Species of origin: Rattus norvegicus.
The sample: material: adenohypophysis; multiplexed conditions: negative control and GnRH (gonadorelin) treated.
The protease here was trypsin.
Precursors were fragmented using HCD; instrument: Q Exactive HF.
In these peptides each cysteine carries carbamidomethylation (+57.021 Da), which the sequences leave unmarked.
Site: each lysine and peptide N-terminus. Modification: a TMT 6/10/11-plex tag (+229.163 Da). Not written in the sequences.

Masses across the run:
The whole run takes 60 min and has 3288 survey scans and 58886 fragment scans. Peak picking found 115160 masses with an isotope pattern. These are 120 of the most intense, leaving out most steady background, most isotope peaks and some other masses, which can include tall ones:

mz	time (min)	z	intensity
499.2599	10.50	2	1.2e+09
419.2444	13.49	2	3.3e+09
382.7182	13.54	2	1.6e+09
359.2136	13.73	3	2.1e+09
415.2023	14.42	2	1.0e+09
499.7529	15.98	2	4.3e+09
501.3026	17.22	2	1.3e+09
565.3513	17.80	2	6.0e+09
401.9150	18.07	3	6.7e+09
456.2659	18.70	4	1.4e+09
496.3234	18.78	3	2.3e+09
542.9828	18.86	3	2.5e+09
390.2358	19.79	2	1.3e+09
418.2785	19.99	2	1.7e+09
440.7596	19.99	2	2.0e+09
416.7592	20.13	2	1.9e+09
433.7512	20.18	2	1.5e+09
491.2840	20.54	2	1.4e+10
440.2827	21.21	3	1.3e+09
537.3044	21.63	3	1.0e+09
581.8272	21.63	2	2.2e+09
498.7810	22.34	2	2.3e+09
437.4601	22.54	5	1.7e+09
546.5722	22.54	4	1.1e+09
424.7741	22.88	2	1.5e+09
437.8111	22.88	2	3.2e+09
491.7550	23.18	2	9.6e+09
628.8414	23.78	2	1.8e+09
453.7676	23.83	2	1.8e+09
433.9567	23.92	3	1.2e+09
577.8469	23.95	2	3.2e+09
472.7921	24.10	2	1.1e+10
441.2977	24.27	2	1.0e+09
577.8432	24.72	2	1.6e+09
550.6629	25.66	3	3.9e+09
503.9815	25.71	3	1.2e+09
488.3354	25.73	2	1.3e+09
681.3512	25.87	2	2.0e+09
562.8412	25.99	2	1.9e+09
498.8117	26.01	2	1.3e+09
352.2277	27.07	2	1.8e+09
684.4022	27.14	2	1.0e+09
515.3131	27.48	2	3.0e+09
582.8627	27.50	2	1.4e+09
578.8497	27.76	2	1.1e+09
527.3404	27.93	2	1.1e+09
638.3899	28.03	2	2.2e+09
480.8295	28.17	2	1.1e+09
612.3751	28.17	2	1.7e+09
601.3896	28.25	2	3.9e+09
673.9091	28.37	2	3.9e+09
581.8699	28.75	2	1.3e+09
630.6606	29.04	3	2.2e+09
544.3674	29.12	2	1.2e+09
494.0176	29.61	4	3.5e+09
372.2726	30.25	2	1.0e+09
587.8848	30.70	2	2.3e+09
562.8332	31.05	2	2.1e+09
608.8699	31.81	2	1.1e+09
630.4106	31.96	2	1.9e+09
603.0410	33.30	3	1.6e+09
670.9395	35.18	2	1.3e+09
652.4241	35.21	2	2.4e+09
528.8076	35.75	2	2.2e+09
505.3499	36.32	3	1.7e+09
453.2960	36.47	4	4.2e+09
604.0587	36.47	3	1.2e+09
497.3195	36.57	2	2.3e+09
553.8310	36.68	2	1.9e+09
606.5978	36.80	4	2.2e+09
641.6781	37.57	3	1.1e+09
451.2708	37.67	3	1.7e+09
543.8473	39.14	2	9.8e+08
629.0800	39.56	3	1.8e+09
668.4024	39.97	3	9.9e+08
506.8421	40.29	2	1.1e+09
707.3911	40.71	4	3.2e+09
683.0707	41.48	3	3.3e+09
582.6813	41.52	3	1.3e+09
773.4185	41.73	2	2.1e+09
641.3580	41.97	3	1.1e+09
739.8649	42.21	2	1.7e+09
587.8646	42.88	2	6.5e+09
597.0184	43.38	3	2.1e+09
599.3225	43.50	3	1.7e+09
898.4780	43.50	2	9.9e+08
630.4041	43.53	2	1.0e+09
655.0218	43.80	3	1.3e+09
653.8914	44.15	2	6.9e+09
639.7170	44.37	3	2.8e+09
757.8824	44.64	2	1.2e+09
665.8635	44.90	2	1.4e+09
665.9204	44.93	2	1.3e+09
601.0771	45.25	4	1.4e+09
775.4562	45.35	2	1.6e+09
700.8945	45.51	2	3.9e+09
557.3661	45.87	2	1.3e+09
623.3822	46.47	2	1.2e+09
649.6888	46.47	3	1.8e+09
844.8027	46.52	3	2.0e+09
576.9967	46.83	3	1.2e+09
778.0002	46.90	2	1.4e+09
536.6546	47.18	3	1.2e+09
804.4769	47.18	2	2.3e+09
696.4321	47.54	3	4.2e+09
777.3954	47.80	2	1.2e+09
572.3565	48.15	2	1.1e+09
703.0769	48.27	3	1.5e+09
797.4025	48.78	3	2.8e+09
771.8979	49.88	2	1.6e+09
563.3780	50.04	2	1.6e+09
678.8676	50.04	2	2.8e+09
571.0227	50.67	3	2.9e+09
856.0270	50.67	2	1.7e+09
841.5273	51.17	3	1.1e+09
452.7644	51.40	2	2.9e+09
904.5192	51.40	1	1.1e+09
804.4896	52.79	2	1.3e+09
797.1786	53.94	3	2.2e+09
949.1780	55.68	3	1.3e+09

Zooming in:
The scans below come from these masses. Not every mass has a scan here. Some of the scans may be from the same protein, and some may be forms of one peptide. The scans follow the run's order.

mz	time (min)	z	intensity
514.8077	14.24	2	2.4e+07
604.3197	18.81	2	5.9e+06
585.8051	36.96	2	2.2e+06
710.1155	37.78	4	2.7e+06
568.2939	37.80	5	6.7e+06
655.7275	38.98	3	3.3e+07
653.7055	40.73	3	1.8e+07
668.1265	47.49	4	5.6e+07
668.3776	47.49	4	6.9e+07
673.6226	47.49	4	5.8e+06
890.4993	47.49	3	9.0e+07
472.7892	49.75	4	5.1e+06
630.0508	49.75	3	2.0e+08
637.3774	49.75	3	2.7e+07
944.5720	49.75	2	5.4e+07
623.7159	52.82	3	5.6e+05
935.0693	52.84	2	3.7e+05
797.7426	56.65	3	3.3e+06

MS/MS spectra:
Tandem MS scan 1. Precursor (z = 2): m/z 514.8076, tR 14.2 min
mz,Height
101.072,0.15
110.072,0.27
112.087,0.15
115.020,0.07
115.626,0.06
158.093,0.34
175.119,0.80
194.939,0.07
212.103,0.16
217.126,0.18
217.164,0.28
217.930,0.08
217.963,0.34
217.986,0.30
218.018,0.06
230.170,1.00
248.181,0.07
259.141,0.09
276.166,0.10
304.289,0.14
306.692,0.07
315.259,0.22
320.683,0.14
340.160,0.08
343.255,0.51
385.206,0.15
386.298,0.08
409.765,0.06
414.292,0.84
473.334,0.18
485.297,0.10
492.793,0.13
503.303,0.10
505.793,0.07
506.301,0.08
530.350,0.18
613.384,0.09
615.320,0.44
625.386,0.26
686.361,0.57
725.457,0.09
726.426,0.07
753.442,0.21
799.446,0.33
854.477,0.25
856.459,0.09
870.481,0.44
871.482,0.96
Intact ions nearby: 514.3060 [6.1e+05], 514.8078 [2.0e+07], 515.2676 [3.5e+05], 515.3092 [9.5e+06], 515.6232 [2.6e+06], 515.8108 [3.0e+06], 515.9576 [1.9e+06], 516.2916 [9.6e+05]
Top candidate: LAPNQTR - 60%
Source protein: Protein 4.1 (Epb41, A6ISR5), if the peptide is right
Peak identities: 101.07 Imm-Q, 112.09 Imm-R-NH3, 158.09 y1-NH3, 175.12 y1, 212.10 internal-PN, 230.17 whole tag, 259.14 y2-NH3, 276.17 y2, 315.26 a1, 340.16 internal-PNQ, 343.26 b1, 386.30 a2, 414.29 b2, 505.79 prec-H2O^2+, 506.30 prec-NH3^2+, 615.32 y5, 625.39 b4, 686.36 y6, 753.44 b5

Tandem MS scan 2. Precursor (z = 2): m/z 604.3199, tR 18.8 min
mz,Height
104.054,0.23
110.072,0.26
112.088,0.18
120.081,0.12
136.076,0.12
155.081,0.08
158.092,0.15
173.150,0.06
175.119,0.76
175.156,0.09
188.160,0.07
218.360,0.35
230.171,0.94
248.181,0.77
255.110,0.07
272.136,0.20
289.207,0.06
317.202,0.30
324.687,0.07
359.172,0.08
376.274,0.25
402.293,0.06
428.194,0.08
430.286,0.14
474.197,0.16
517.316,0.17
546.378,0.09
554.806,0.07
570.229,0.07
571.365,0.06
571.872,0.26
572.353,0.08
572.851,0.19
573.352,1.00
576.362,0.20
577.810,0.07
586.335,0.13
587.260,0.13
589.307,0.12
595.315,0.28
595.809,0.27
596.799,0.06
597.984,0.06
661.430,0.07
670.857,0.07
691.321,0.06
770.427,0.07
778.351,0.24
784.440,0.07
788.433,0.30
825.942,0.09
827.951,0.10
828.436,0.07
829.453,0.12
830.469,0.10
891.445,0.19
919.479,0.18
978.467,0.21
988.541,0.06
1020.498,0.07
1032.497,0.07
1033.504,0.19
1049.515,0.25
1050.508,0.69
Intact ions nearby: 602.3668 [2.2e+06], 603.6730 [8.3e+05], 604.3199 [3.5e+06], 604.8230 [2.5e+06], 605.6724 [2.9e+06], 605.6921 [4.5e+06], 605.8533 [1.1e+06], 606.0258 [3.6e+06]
Top candidate: SISSPSMNR - 99%
Source protein: Kinesin family member 13B (Kif13b, A0ABK0LK29)
Peak identities: 104.05 Imm-M, 112.09 Imm-R-NH3, 158.09 y1-NH3, 175.12 y1, 230.17 whole tag, 272.14 y2-NH3, 289.21 a1, 317.20 b1, 402.29 a2, 430.29 b2, 517.32 b3, 586.34 b4-H2O, 587.26 y5-NH3, 595.32 prec-H2O^2+, 595.81 prec-NH3^2+, 691.32 y6, 770.43 b6-H2O, 778.35 y7, 788.43 b6, 891.45 y8, 919.48 b7, 1033.50 b8

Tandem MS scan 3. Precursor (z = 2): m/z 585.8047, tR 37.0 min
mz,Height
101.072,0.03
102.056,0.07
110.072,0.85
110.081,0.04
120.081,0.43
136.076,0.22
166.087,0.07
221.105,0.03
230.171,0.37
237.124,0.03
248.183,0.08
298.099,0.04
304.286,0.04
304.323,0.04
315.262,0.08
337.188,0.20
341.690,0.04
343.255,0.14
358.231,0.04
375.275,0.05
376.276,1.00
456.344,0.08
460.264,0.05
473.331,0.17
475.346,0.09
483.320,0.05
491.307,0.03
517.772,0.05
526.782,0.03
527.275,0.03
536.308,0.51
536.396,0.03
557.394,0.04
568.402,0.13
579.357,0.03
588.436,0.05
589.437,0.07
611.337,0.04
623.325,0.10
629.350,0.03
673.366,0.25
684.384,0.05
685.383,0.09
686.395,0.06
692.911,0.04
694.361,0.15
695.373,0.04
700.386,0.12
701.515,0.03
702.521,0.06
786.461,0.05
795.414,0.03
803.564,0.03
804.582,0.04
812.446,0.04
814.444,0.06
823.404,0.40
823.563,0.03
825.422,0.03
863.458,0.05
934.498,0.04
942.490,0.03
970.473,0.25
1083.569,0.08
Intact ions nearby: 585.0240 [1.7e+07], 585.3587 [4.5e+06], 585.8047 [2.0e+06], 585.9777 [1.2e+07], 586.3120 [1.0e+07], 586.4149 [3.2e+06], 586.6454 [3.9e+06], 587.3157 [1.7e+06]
Top candidate: QPSSAYAAF - 65%
Source protein: a variant or close relative of Complement C3 (C3, P01026), if the peptide is right
Peak identities: 101.07 Imm-Q, 120.08 Imm-F, 136.08 Imm-Y, 166.09 y1, 230.17 whole tag, 237.12 y2, 358.23 b1, 611.34 b4-H2O, 629.35 b4, 700.39 b5, 863.46 b6, 934.50 b7

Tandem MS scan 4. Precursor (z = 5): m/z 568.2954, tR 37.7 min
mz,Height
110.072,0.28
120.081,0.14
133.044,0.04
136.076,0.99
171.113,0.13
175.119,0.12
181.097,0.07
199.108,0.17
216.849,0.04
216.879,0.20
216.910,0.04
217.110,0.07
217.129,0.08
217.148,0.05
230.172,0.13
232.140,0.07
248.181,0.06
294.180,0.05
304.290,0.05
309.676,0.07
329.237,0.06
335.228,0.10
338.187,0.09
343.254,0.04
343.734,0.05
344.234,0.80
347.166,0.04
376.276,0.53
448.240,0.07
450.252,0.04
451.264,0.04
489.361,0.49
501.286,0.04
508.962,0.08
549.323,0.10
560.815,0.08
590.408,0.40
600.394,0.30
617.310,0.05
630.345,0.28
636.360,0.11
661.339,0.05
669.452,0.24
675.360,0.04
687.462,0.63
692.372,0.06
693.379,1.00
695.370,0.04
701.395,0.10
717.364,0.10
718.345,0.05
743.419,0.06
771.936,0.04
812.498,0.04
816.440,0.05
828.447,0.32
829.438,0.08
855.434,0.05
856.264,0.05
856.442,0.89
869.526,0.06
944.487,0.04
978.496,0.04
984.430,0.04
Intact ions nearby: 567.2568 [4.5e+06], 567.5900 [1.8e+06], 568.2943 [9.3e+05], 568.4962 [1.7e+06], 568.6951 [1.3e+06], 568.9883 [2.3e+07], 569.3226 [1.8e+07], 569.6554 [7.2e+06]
Top candidate: VWDLNMEGRPVETHQVHEYLR - 90%
Source protein: Serine/threonine-protein phosphatase 2A 55 kDa regulatory subunit B (Ppp2r2d, A0A0G2JSQ0)
Peak identities: 110.07 Imm-H, 136.08 Imm-Y, 175.12 y1, 329.24 b1, 451.26 y3, 617.31 y15^3+, 630.35 b3, 717.36 y5, 743.42 b4, 816.44 y6, 944.49 y7

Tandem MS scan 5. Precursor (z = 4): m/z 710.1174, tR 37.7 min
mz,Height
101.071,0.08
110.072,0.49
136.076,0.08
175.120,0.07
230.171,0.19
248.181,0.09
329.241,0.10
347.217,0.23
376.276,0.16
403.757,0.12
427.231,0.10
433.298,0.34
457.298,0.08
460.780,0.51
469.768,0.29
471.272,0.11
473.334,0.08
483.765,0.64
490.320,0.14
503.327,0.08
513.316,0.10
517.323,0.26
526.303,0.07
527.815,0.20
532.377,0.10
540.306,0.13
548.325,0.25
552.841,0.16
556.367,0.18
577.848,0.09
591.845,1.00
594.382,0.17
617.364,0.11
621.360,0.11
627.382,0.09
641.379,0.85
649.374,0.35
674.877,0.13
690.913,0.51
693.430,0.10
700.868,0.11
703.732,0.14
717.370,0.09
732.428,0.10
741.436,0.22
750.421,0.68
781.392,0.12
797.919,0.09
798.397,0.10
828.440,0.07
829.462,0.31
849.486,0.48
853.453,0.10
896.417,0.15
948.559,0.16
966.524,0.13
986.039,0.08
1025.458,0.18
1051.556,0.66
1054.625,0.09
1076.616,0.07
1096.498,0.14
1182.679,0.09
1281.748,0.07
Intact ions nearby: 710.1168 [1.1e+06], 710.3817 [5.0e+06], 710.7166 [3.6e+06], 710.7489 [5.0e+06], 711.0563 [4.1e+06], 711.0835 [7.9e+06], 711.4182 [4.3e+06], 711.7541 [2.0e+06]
Same neutral mass as scan 4, at another charge and at about the same time. Recurring here: that scan's b1, y1 and y5.
Top candidate: VWDLNMEGRPVETHQVHEYLR - 55%; QTDSHVFETESLSAQGQSSGRK - 5%
Source protein: Serine/threonine-protein phosphatase 2A 55 kDa regulatory subunit B (Ppp2r2d, A0A0G2JSQ0), if the peptide is right
Peak identities (top candidate): 101.07 Imm-Q, 110.07 Imm-H, 136.08 Imm-Y, 175.12 y1, 230.17 whole tag, 329.24 b1, 717.37 y5, 828.44 b12^2+
Looks chimeric with: RPNSGSLIQVVTTDGK, 3+, precursor 710.75. Ions: 376.28 y1, 433.30 y2, 548.33 y3, 649.37 y4, 750.42 y5, 849.49 y6, 948.56 y7, 1054.63 b8, 1076.62 y8, 1182.68 b9, 1281.75 b10

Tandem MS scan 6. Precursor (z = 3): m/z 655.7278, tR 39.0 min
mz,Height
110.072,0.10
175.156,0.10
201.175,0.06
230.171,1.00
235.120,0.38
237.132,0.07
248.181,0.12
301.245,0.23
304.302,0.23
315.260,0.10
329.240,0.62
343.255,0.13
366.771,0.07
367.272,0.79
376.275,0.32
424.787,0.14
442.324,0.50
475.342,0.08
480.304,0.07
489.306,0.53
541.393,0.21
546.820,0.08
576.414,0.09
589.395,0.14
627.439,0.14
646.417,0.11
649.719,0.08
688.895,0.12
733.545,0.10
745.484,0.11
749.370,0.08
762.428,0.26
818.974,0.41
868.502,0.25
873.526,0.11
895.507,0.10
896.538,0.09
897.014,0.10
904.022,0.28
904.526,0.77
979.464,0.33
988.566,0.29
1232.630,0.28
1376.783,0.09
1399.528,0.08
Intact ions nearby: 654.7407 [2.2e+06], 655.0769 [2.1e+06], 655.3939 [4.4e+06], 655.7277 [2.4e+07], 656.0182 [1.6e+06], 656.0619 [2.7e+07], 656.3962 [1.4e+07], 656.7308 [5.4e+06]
Top candidate: VIFGVQDEDKK - 99%
Source protein: Complement C3 (C3, P01026)
Peak identities: 230.17 whole tag, 301.25 a1, 329.24 b1, 367.27 y2^2+, 376.28 y1, 424.79 y3^2+, 442.32 b2, 480.30 y4-H2O^2+, 489.31 y4^2+, 546.82 y5^2+, 589.40 b3, 646.42 b4, 649.72 prec-H2O^3+, 688.90 y8^2+, 733.55 y2, 745.48 b5, 762.43 y9^2+, 818.97 y10^2+, 988.57 b7, 1232.63 b9, 1376.78 y8

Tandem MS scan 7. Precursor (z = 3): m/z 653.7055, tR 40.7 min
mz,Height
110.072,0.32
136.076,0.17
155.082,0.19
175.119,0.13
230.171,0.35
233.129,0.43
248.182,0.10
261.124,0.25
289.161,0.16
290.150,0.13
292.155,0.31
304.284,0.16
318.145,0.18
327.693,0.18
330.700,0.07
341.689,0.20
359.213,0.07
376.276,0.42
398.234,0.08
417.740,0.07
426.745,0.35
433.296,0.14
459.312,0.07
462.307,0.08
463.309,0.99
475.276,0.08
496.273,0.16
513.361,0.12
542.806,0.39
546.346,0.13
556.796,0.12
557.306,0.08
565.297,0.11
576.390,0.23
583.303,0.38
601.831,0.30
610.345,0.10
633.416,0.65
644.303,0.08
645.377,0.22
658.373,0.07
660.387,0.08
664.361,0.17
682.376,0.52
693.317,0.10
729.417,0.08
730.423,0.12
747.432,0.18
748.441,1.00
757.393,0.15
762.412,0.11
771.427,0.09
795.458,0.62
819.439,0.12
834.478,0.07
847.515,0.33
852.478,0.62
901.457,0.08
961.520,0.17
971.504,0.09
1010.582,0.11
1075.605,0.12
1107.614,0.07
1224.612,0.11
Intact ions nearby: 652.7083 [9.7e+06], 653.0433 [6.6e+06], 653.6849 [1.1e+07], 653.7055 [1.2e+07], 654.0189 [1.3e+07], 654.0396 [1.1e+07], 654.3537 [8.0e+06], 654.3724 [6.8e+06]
Top candidate: EHSVLGPYVDGLSK - 99%
Source protein: Kinesin family member 13B (Kif13b, A0ABK0LK29)
Peak identities: 110.07 Imm-H, 136.08 Imm-Y, 155.08 internal-GP, 230.17 whole tag, 233.13 internal-PY-CO, 261.12 internal-PY, 292.16 b3^2+, 318.15 internal-GPY, 341.69 b4^2+, 359.21 b1, 376.28 y1, 398.23 b5^2+, 417.74 b6-H2O^2+, 426.75 b6^2+, 463.31 y2, 475.28 b7^2+, 496.27 b2, 556.80 b8^2+, 565.30 b3-H2O, 576.39 y3, 583.30 b3, 633.42 y4, 664.36 b4-H2O, 682.38 b4, 730.42 y5-H2O, 748.44 y5, 795.46 b5, 834.48 b6-H2O, 847.52 y6, 852.48 b6, 1010.58 y7, 1107.61 y8

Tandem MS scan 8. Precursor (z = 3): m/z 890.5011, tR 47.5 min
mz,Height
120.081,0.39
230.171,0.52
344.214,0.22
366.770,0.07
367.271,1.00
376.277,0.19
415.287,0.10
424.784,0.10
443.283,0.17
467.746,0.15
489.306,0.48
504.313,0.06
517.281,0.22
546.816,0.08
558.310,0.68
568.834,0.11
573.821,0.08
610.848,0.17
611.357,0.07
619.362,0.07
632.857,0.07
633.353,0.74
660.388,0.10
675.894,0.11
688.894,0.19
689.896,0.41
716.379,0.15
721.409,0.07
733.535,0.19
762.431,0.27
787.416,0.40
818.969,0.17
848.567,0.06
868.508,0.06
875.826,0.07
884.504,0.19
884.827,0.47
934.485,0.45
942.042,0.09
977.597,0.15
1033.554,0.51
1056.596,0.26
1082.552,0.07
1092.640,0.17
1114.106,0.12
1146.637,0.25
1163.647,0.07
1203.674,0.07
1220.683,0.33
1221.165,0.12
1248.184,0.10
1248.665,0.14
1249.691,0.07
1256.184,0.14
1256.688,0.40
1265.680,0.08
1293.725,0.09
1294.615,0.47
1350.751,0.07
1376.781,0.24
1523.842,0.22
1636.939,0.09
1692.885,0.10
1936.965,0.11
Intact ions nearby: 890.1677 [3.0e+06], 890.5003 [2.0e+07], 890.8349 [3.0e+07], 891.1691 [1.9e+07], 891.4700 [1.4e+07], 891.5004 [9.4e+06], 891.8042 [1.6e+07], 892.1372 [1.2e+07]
Compared with scan 6, this peptide measures about 704.32 Da heavier. Recurring here: scan 6's y2^2+, y3^2+, y4^2+, y5^2+, y8, y8^2+, y9^2+ and y10^2+. Moved by the same mass: scan 6's b1 to 1033.55 (b8 here), b2 to 1146.64 (b9 here), b7 to 1692.89 (b14 here), b9 to 1936.97 (b16 here).
Top candidate: NVDGTAFVIFGVQDEDKK - 99%
Source protein: Complement C3 (C3, P01026)
Peak identities: 120.08 Imm-F, 230.17 whole tag, 344.21 b1, 367.27 y2^2+, 376.28 y1, 415.29 a2, 424.78 y3^2+, 443.28 b2, 489.31 y4^2+, 546.82 y5^2+, 558.31 b3, 610.85 y6^2+, 660.39 y7^2+, 688.89 y8^2+, 716.38 b5, 733.54 y2, 762.43 y9^2+, 787.42 b6, 818.97 y10^2+, 848.57 y3, 868.51 y11^2+, 884.50 prec-H2O^3+, 884.83 prec-NH3^3+, 934.49 b7, 942.04 y12^2+, 977.60 y4, 1033.55 b8, 1056.60 y15^2+, 1092.64 y5, 1114.11 y16^2+, 1146.64 b9, 1163.65 y17^2+, 1203.67 y6-NH3, 1220.68 y6, 1376.78 y8, 1523.84 y9, 1636.94 y10, 1692.89 b14, 1936.97 b16

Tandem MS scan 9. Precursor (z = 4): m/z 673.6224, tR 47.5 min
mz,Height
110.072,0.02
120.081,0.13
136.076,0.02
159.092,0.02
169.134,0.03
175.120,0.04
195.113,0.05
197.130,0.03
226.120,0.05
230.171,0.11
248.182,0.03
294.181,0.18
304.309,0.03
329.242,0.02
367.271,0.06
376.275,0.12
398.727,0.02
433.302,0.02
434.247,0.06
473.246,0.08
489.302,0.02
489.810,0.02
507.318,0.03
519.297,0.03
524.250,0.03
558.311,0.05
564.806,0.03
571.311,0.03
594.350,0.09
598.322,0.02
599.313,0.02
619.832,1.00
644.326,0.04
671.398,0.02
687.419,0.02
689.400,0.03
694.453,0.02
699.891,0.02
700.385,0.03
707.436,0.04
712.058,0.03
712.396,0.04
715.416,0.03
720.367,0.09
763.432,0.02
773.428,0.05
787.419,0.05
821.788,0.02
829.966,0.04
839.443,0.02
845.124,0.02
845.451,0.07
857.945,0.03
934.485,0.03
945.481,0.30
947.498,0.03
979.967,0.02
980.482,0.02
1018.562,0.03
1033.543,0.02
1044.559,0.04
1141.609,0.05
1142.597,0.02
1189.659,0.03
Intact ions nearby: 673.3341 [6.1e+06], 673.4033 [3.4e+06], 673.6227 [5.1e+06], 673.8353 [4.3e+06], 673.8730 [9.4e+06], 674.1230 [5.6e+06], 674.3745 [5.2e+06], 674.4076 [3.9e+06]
Relative to scan 8, this peptide measures about 21.98 Da heavier. The peaks in common include scan 8's b3, b6, b7, b8, y1, y2^2+ and y4^2+. Moved by the same mass, divided by the ion's charge: that scan's y8^2+ to 699.89, y9^2+ to 773.43, y10^2+ to 829.97.
Top candidate: NVDGTAFVIFGVQDEDKK with a sodium ion in place of a proton (+21.982 Da) (unlocalised) - 90%
Source protein: Complement C3 (C3, P01026)
Peak identities: 120.08 Imm-F, 230.17 whole tag, 367.27 y2^2+, 376.28 y1, 489.30 y4^2+, 558.31 b3, 699.89 y8^2+, 712.06 y15^3+, 712.40 y15^3+ isotope, 773.43 y9^2+, 787.42 b6, 829.97 y10^2+, 934.49 b7, 1033.54 b8

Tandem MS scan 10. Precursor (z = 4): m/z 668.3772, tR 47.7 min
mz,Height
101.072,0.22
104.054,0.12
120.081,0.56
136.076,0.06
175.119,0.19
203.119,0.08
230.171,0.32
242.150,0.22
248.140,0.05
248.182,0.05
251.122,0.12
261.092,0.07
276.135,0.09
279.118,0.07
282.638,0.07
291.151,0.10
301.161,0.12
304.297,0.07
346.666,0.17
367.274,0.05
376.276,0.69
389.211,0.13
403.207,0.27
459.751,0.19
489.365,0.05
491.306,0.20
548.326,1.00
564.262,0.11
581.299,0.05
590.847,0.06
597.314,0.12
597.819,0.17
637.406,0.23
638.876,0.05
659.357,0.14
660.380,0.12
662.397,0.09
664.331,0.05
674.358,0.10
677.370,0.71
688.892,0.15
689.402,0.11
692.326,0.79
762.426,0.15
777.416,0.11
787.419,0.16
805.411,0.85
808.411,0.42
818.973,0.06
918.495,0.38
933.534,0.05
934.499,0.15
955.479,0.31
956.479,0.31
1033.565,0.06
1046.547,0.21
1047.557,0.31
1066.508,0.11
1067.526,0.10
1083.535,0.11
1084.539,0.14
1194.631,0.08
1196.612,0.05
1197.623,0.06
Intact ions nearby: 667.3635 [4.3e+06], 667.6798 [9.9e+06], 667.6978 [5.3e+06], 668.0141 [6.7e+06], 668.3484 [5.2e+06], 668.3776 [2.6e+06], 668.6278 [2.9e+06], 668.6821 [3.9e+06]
Top candidate: NVDGTAFVIFGVQDEDKK via the M+1 peak - 90%
Source protein: Complement C3 (C3, P01026)
Peak identities: 101.07 Imm-Q, 120.08 Imm-F, 230.17 whole tag, 367.27 y2^2+, 376.28 y1, 597.31 b4-H2O, 660.38 y7^2+, 688.89 y8^2+, 762.43 y9^2+, 787.42 b6, 818.97 y10^2+, 933.53 y12-NH3^2+, 934.50 b7, 1033.57 b8

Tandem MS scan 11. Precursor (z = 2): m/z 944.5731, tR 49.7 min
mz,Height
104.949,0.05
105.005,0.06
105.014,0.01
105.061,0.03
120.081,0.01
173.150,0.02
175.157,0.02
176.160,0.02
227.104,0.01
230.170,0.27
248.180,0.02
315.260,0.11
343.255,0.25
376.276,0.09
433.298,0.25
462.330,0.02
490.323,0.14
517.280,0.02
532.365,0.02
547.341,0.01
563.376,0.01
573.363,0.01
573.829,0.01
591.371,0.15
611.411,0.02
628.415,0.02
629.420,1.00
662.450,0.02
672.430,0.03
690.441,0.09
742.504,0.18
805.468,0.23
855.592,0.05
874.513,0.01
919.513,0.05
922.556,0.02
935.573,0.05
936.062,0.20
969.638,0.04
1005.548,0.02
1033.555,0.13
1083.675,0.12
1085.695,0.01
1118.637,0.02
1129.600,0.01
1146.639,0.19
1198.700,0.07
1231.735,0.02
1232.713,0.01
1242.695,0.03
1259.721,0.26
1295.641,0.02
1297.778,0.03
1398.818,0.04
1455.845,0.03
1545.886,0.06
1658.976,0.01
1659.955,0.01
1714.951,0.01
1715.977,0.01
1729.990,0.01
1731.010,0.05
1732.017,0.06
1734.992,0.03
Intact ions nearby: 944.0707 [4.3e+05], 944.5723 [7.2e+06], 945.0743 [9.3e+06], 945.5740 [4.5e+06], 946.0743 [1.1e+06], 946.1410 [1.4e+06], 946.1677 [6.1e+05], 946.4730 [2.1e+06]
Top candidate: IFTVDNNLLPVGK - 99%
Source protein: Complement C3 (C3, P01026)
Peak identities: 120.08 Imm-F, 230.17 whole tag, 315.26 a1, 343.26 b1, 376.28 y1, 433.30 y2, 462.33 a2, 490.32 b2, 532.37 y3, 563.38 a3, 573.36 b3-H2O, 591.37 b3, 611.41 y4-H2O, 629.42 y4, 662.45 a4, 672.43 b4-H2O, 690.44 b4, 742.50 y5, 805.47 b5, 855.59 y6, 919.51 b6, 935.57 prec-H2O^2+, 936.06 prec-NH3^2+, 969.64 y7, 1033.56 b7, 1083.68 y8, 1118.64 a8, 1146.64 b8, 1198.70 y9, 1231.74 a9, 1242.70 b9-NH3, 1259.72 b9, 1297.78 y10, 1398.82 y11, 1455.85 b11, 1545.89 y12

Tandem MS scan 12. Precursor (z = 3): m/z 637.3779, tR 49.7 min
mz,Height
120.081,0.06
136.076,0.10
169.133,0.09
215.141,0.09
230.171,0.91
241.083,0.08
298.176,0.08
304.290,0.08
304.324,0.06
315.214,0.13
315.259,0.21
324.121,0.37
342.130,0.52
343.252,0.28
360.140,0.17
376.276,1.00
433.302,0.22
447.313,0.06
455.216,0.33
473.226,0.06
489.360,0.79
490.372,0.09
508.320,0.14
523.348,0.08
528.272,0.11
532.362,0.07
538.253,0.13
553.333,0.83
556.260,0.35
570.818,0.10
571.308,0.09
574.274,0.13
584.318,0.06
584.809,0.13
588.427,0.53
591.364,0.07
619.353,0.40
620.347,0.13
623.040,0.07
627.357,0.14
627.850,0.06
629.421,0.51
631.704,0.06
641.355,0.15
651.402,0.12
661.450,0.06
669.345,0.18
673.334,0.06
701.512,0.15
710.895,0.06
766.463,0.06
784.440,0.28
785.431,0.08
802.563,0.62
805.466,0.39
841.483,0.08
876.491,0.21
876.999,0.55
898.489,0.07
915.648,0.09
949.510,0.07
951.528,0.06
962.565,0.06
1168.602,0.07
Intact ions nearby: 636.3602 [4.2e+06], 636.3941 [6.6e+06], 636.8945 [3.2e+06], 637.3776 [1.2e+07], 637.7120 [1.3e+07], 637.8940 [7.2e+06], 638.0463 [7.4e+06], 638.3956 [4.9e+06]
Top candidate: unidentified

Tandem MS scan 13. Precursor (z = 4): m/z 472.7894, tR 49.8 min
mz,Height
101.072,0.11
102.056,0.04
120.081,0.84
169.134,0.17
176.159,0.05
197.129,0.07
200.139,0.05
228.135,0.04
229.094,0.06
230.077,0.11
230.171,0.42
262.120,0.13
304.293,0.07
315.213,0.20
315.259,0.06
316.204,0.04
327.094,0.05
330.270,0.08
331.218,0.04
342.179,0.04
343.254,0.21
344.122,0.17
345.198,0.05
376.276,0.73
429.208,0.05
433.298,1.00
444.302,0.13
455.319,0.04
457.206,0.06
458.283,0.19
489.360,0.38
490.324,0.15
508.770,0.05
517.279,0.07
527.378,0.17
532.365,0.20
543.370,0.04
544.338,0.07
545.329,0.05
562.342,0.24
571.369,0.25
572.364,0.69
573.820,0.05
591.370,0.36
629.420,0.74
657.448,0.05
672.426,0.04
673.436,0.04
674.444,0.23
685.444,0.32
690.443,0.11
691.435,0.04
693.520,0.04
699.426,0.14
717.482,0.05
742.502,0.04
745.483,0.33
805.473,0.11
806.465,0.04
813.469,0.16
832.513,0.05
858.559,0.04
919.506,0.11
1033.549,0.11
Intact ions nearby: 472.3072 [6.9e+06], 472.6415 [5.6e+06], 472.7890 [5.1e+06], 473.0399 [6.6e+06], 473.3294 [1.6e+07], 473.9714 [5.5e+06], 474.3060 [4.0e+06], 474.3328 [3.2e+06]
Same neutral mass as scan 11, in a different charge state and at about the same time. The peaks in common include that scan's b5, b6, b7, y1, y2, y3, y4 and y5.
Top candidate: IFTVDNNLLPVGK - 99%
Source protein: Complement C3 (C3, P01026)
Peak identities: 120.08 Imm-F, 169.13 internal-PV-CO, 197.13 internal-PV, 200.14 internal-NL-CO, 228.14 internal-NL, 229.09 internal-NN, 230.08 internal-DN, 230.17 whole tag, 315.21 y4^2+, 315.26 a1, 342.18 internal-NNL, 343.25 b1, 344.12 internal-DNN, 376.28 y1, 433.30 y2, 457.21 internal-DNNL, 490.32 b2, 532.37 y3, 591.37 b3, 629.42 y4, 672.43 b4-H2O, 690.44 b4, 742.50 y5, 805.47 b5, 919.51 b6, 1033.55 b7

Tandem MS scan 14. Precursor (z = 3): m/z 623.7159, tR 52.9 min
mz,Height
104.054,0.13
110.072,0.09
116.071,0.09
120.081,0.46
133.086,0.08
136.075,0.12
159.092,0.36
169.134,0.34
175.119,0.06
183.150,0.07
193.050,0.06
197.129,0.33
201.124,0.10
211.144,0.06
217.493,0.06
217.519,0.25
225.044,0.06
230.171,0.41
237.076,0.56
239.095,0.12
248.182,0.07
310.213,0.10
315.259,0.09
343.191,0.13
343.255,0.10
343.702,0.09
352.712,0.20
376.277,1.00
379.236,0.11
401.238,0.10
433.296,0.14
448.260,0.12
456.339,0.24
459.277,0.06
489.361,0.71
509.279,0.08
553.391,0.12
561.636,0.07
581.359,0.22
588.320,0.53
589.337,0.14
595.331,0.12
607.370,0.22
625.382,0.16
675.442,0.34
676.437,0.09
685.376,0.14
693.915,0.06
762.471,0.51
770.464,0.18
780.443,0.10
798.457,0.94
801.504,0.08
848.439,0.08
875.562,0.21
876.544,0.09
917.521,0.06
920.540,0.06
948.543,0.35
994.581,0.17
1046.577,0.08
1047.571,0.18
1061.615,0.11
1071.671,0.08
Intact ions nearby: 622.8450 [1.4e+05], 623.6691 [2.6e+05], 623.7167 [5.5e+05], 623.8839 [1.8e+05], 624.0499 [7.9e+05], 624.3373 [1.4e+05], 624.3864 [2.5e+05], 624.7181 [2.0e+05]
Top candidate: ATGEPLPVISWLK - 99%
Source protein: Roundabout guidance receptor 2 (Robo2, A0ABK0LCL0)
Peak identities: 159.09 Imm-W, 169.13 internal-PV-CO, 183.15 internal-PL-CO, 197.13 internal-PV, 201.12 internal-IS, 211.14 internal-PL, 230.17 whole tag, 310.21 internal-LPV, 376.28 y1, 459.28 b3, 489.36 y2, 588.32 b4, 675.44 y3, 685.38 b5, 762.47 y4, 770.46 a6, 780.44 b6-H2O, 798.46 b6, 875.56 y5, 994.58 b8, 1071.67 y7

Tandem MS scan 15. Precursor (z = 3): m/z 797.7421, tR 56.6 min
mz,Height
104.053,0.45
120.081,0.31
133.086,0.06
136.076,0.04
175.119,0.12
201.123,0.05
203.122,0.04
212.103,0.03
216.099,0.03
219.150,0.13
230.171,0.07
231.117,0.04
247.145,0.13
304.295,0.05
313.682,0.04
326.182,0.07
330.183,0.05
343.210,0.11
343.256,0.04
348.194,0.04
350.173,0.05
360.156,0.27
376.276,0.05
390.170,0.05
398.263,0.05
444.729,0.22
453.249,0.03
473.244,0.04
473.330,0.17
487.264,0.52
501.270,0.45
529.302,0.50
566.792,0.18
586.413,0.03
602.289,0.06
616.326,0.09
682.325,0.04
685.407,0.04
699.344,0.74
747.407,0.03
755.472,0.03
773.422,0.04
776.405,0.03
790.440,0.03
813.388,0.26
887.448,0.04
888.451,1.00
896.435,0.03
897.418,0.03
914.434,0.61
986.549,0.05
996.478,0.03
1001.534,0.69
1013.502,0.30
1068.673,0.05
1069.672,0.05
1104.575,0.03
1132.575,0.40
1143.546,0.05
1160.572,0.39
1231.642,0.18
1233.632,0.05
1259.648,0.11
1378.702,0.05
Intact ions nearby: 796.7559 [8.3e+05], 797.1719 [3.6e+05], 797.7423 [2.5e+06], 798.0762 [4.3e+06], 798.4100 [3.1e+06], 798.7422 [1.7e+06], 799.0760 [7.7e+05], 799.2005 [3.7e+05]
Top candidate: PAMPFDLMVFVTNPDGSPAR - 99%
Source protein: Complement C3 (C3, P01026)
Peak identities: 104.05 Imm-M, 120.08 Imm-F, 175.12 y1, 201.12 internal-VT, 203.12 internal-MV-CO, 212.10 internal-NP, 216.10 internal-TN, 219.15 internal-VF-CO, 230.17 whole tag, 231.12 internal-MV, 247.15 internal-VF, 326.18 y3-NH3, 330.18 internal-FVT-H2O, 343.21 y3, 348.19 internal-FVT, 350.17 y7^2+, 360.16 internal-PFD, 398.26 b2, 473.24 internal-PFDL, 487.26 y5, 529.30 b3, 602.29 y6, 699.34 y7, 773.42 b5, 813.39 y8, 888.45 b6, 914.43 y9, 996.48 y10-NH3, 1001.53 b7, 1013.50 y10, 1104.58 a8, 1132.58 b8, 1143.55 y11-NH3, 1160.57 y11, 1231.64 b9, 1259.65 y12, 1378.70 b10

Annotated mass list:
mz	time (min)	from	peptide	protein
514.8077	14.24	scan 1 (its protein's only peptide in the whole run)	LAPNQTR (uncertain)	Epb41, if the peptide is right (rests on one peptide)
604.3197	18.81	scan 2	SISSPSMNR	Kif13b
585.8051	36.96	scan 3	QPSSAYAAF (uncertain)	a variant or close relative of C3, if the peptide is right
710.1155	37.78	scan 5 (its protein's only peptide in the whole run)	VWDLNMEGRPVETHQVHEYLR (uncertain)	Ppp2r2d, if the peptide is right (rests on one peptide)
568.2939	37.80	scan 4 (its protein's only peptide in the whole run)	VWDLNMEGRPVETHQVHEYLR	Ppp2r2d (rests on one peptide)
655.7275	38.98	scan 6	VIFGVQDEDKK	C3
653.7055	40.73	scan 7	EHSVLGPYVDGLSK	Kif13b
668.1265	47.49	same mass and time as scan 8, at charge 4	NVDGTAFVIFGVQDEDKK	C3
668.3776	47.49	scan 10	NVDGTAFVIFGVQDEDKK via the M+1 peak	C3
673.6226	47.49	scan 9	NVDGTAFVIFGVQDEDKK and a sodium ion in place of a proton (+21.982 Da), position not fixed by the fragments	C3
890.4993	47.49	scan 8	NVDGTAFVIFGVQDEDKK	C3
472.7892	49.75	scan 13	IFTVDNNLLPVGK	C3
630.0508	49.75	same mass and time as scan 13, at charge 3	IFTVDNNLLPVGK	C3
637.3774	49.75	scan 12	no label	-
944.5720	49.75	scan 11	IFTVDNNLLPVGK	C3
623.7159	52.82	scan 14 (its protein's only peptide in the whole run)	ATGEPLPVISWLK	Robo2 (rests on one peptide)
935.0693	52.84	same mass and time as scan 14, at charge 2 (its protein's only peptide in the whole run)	ATGEPLPVISWLK	Robo2 (rests on one peptide)
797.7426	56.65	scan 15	PAMPFDLMVFVTNPDGSPAR	C3

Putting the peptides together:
- Scans 2 and 7: 2 peptides of Kinesin family member 13B (Kif13b, A0ABK0LK29). These scans cover residues 249-262 and 1452-1460 of its 1917 residues.
- Scans 6, 8, 9, 10, 11, 13 and 15: 4 peptides of Complement C3 (C3, P01026). These scans cover residues 149-161, 264-281 and 366-385 of its 1663 residues. Scan 3 may belong here too.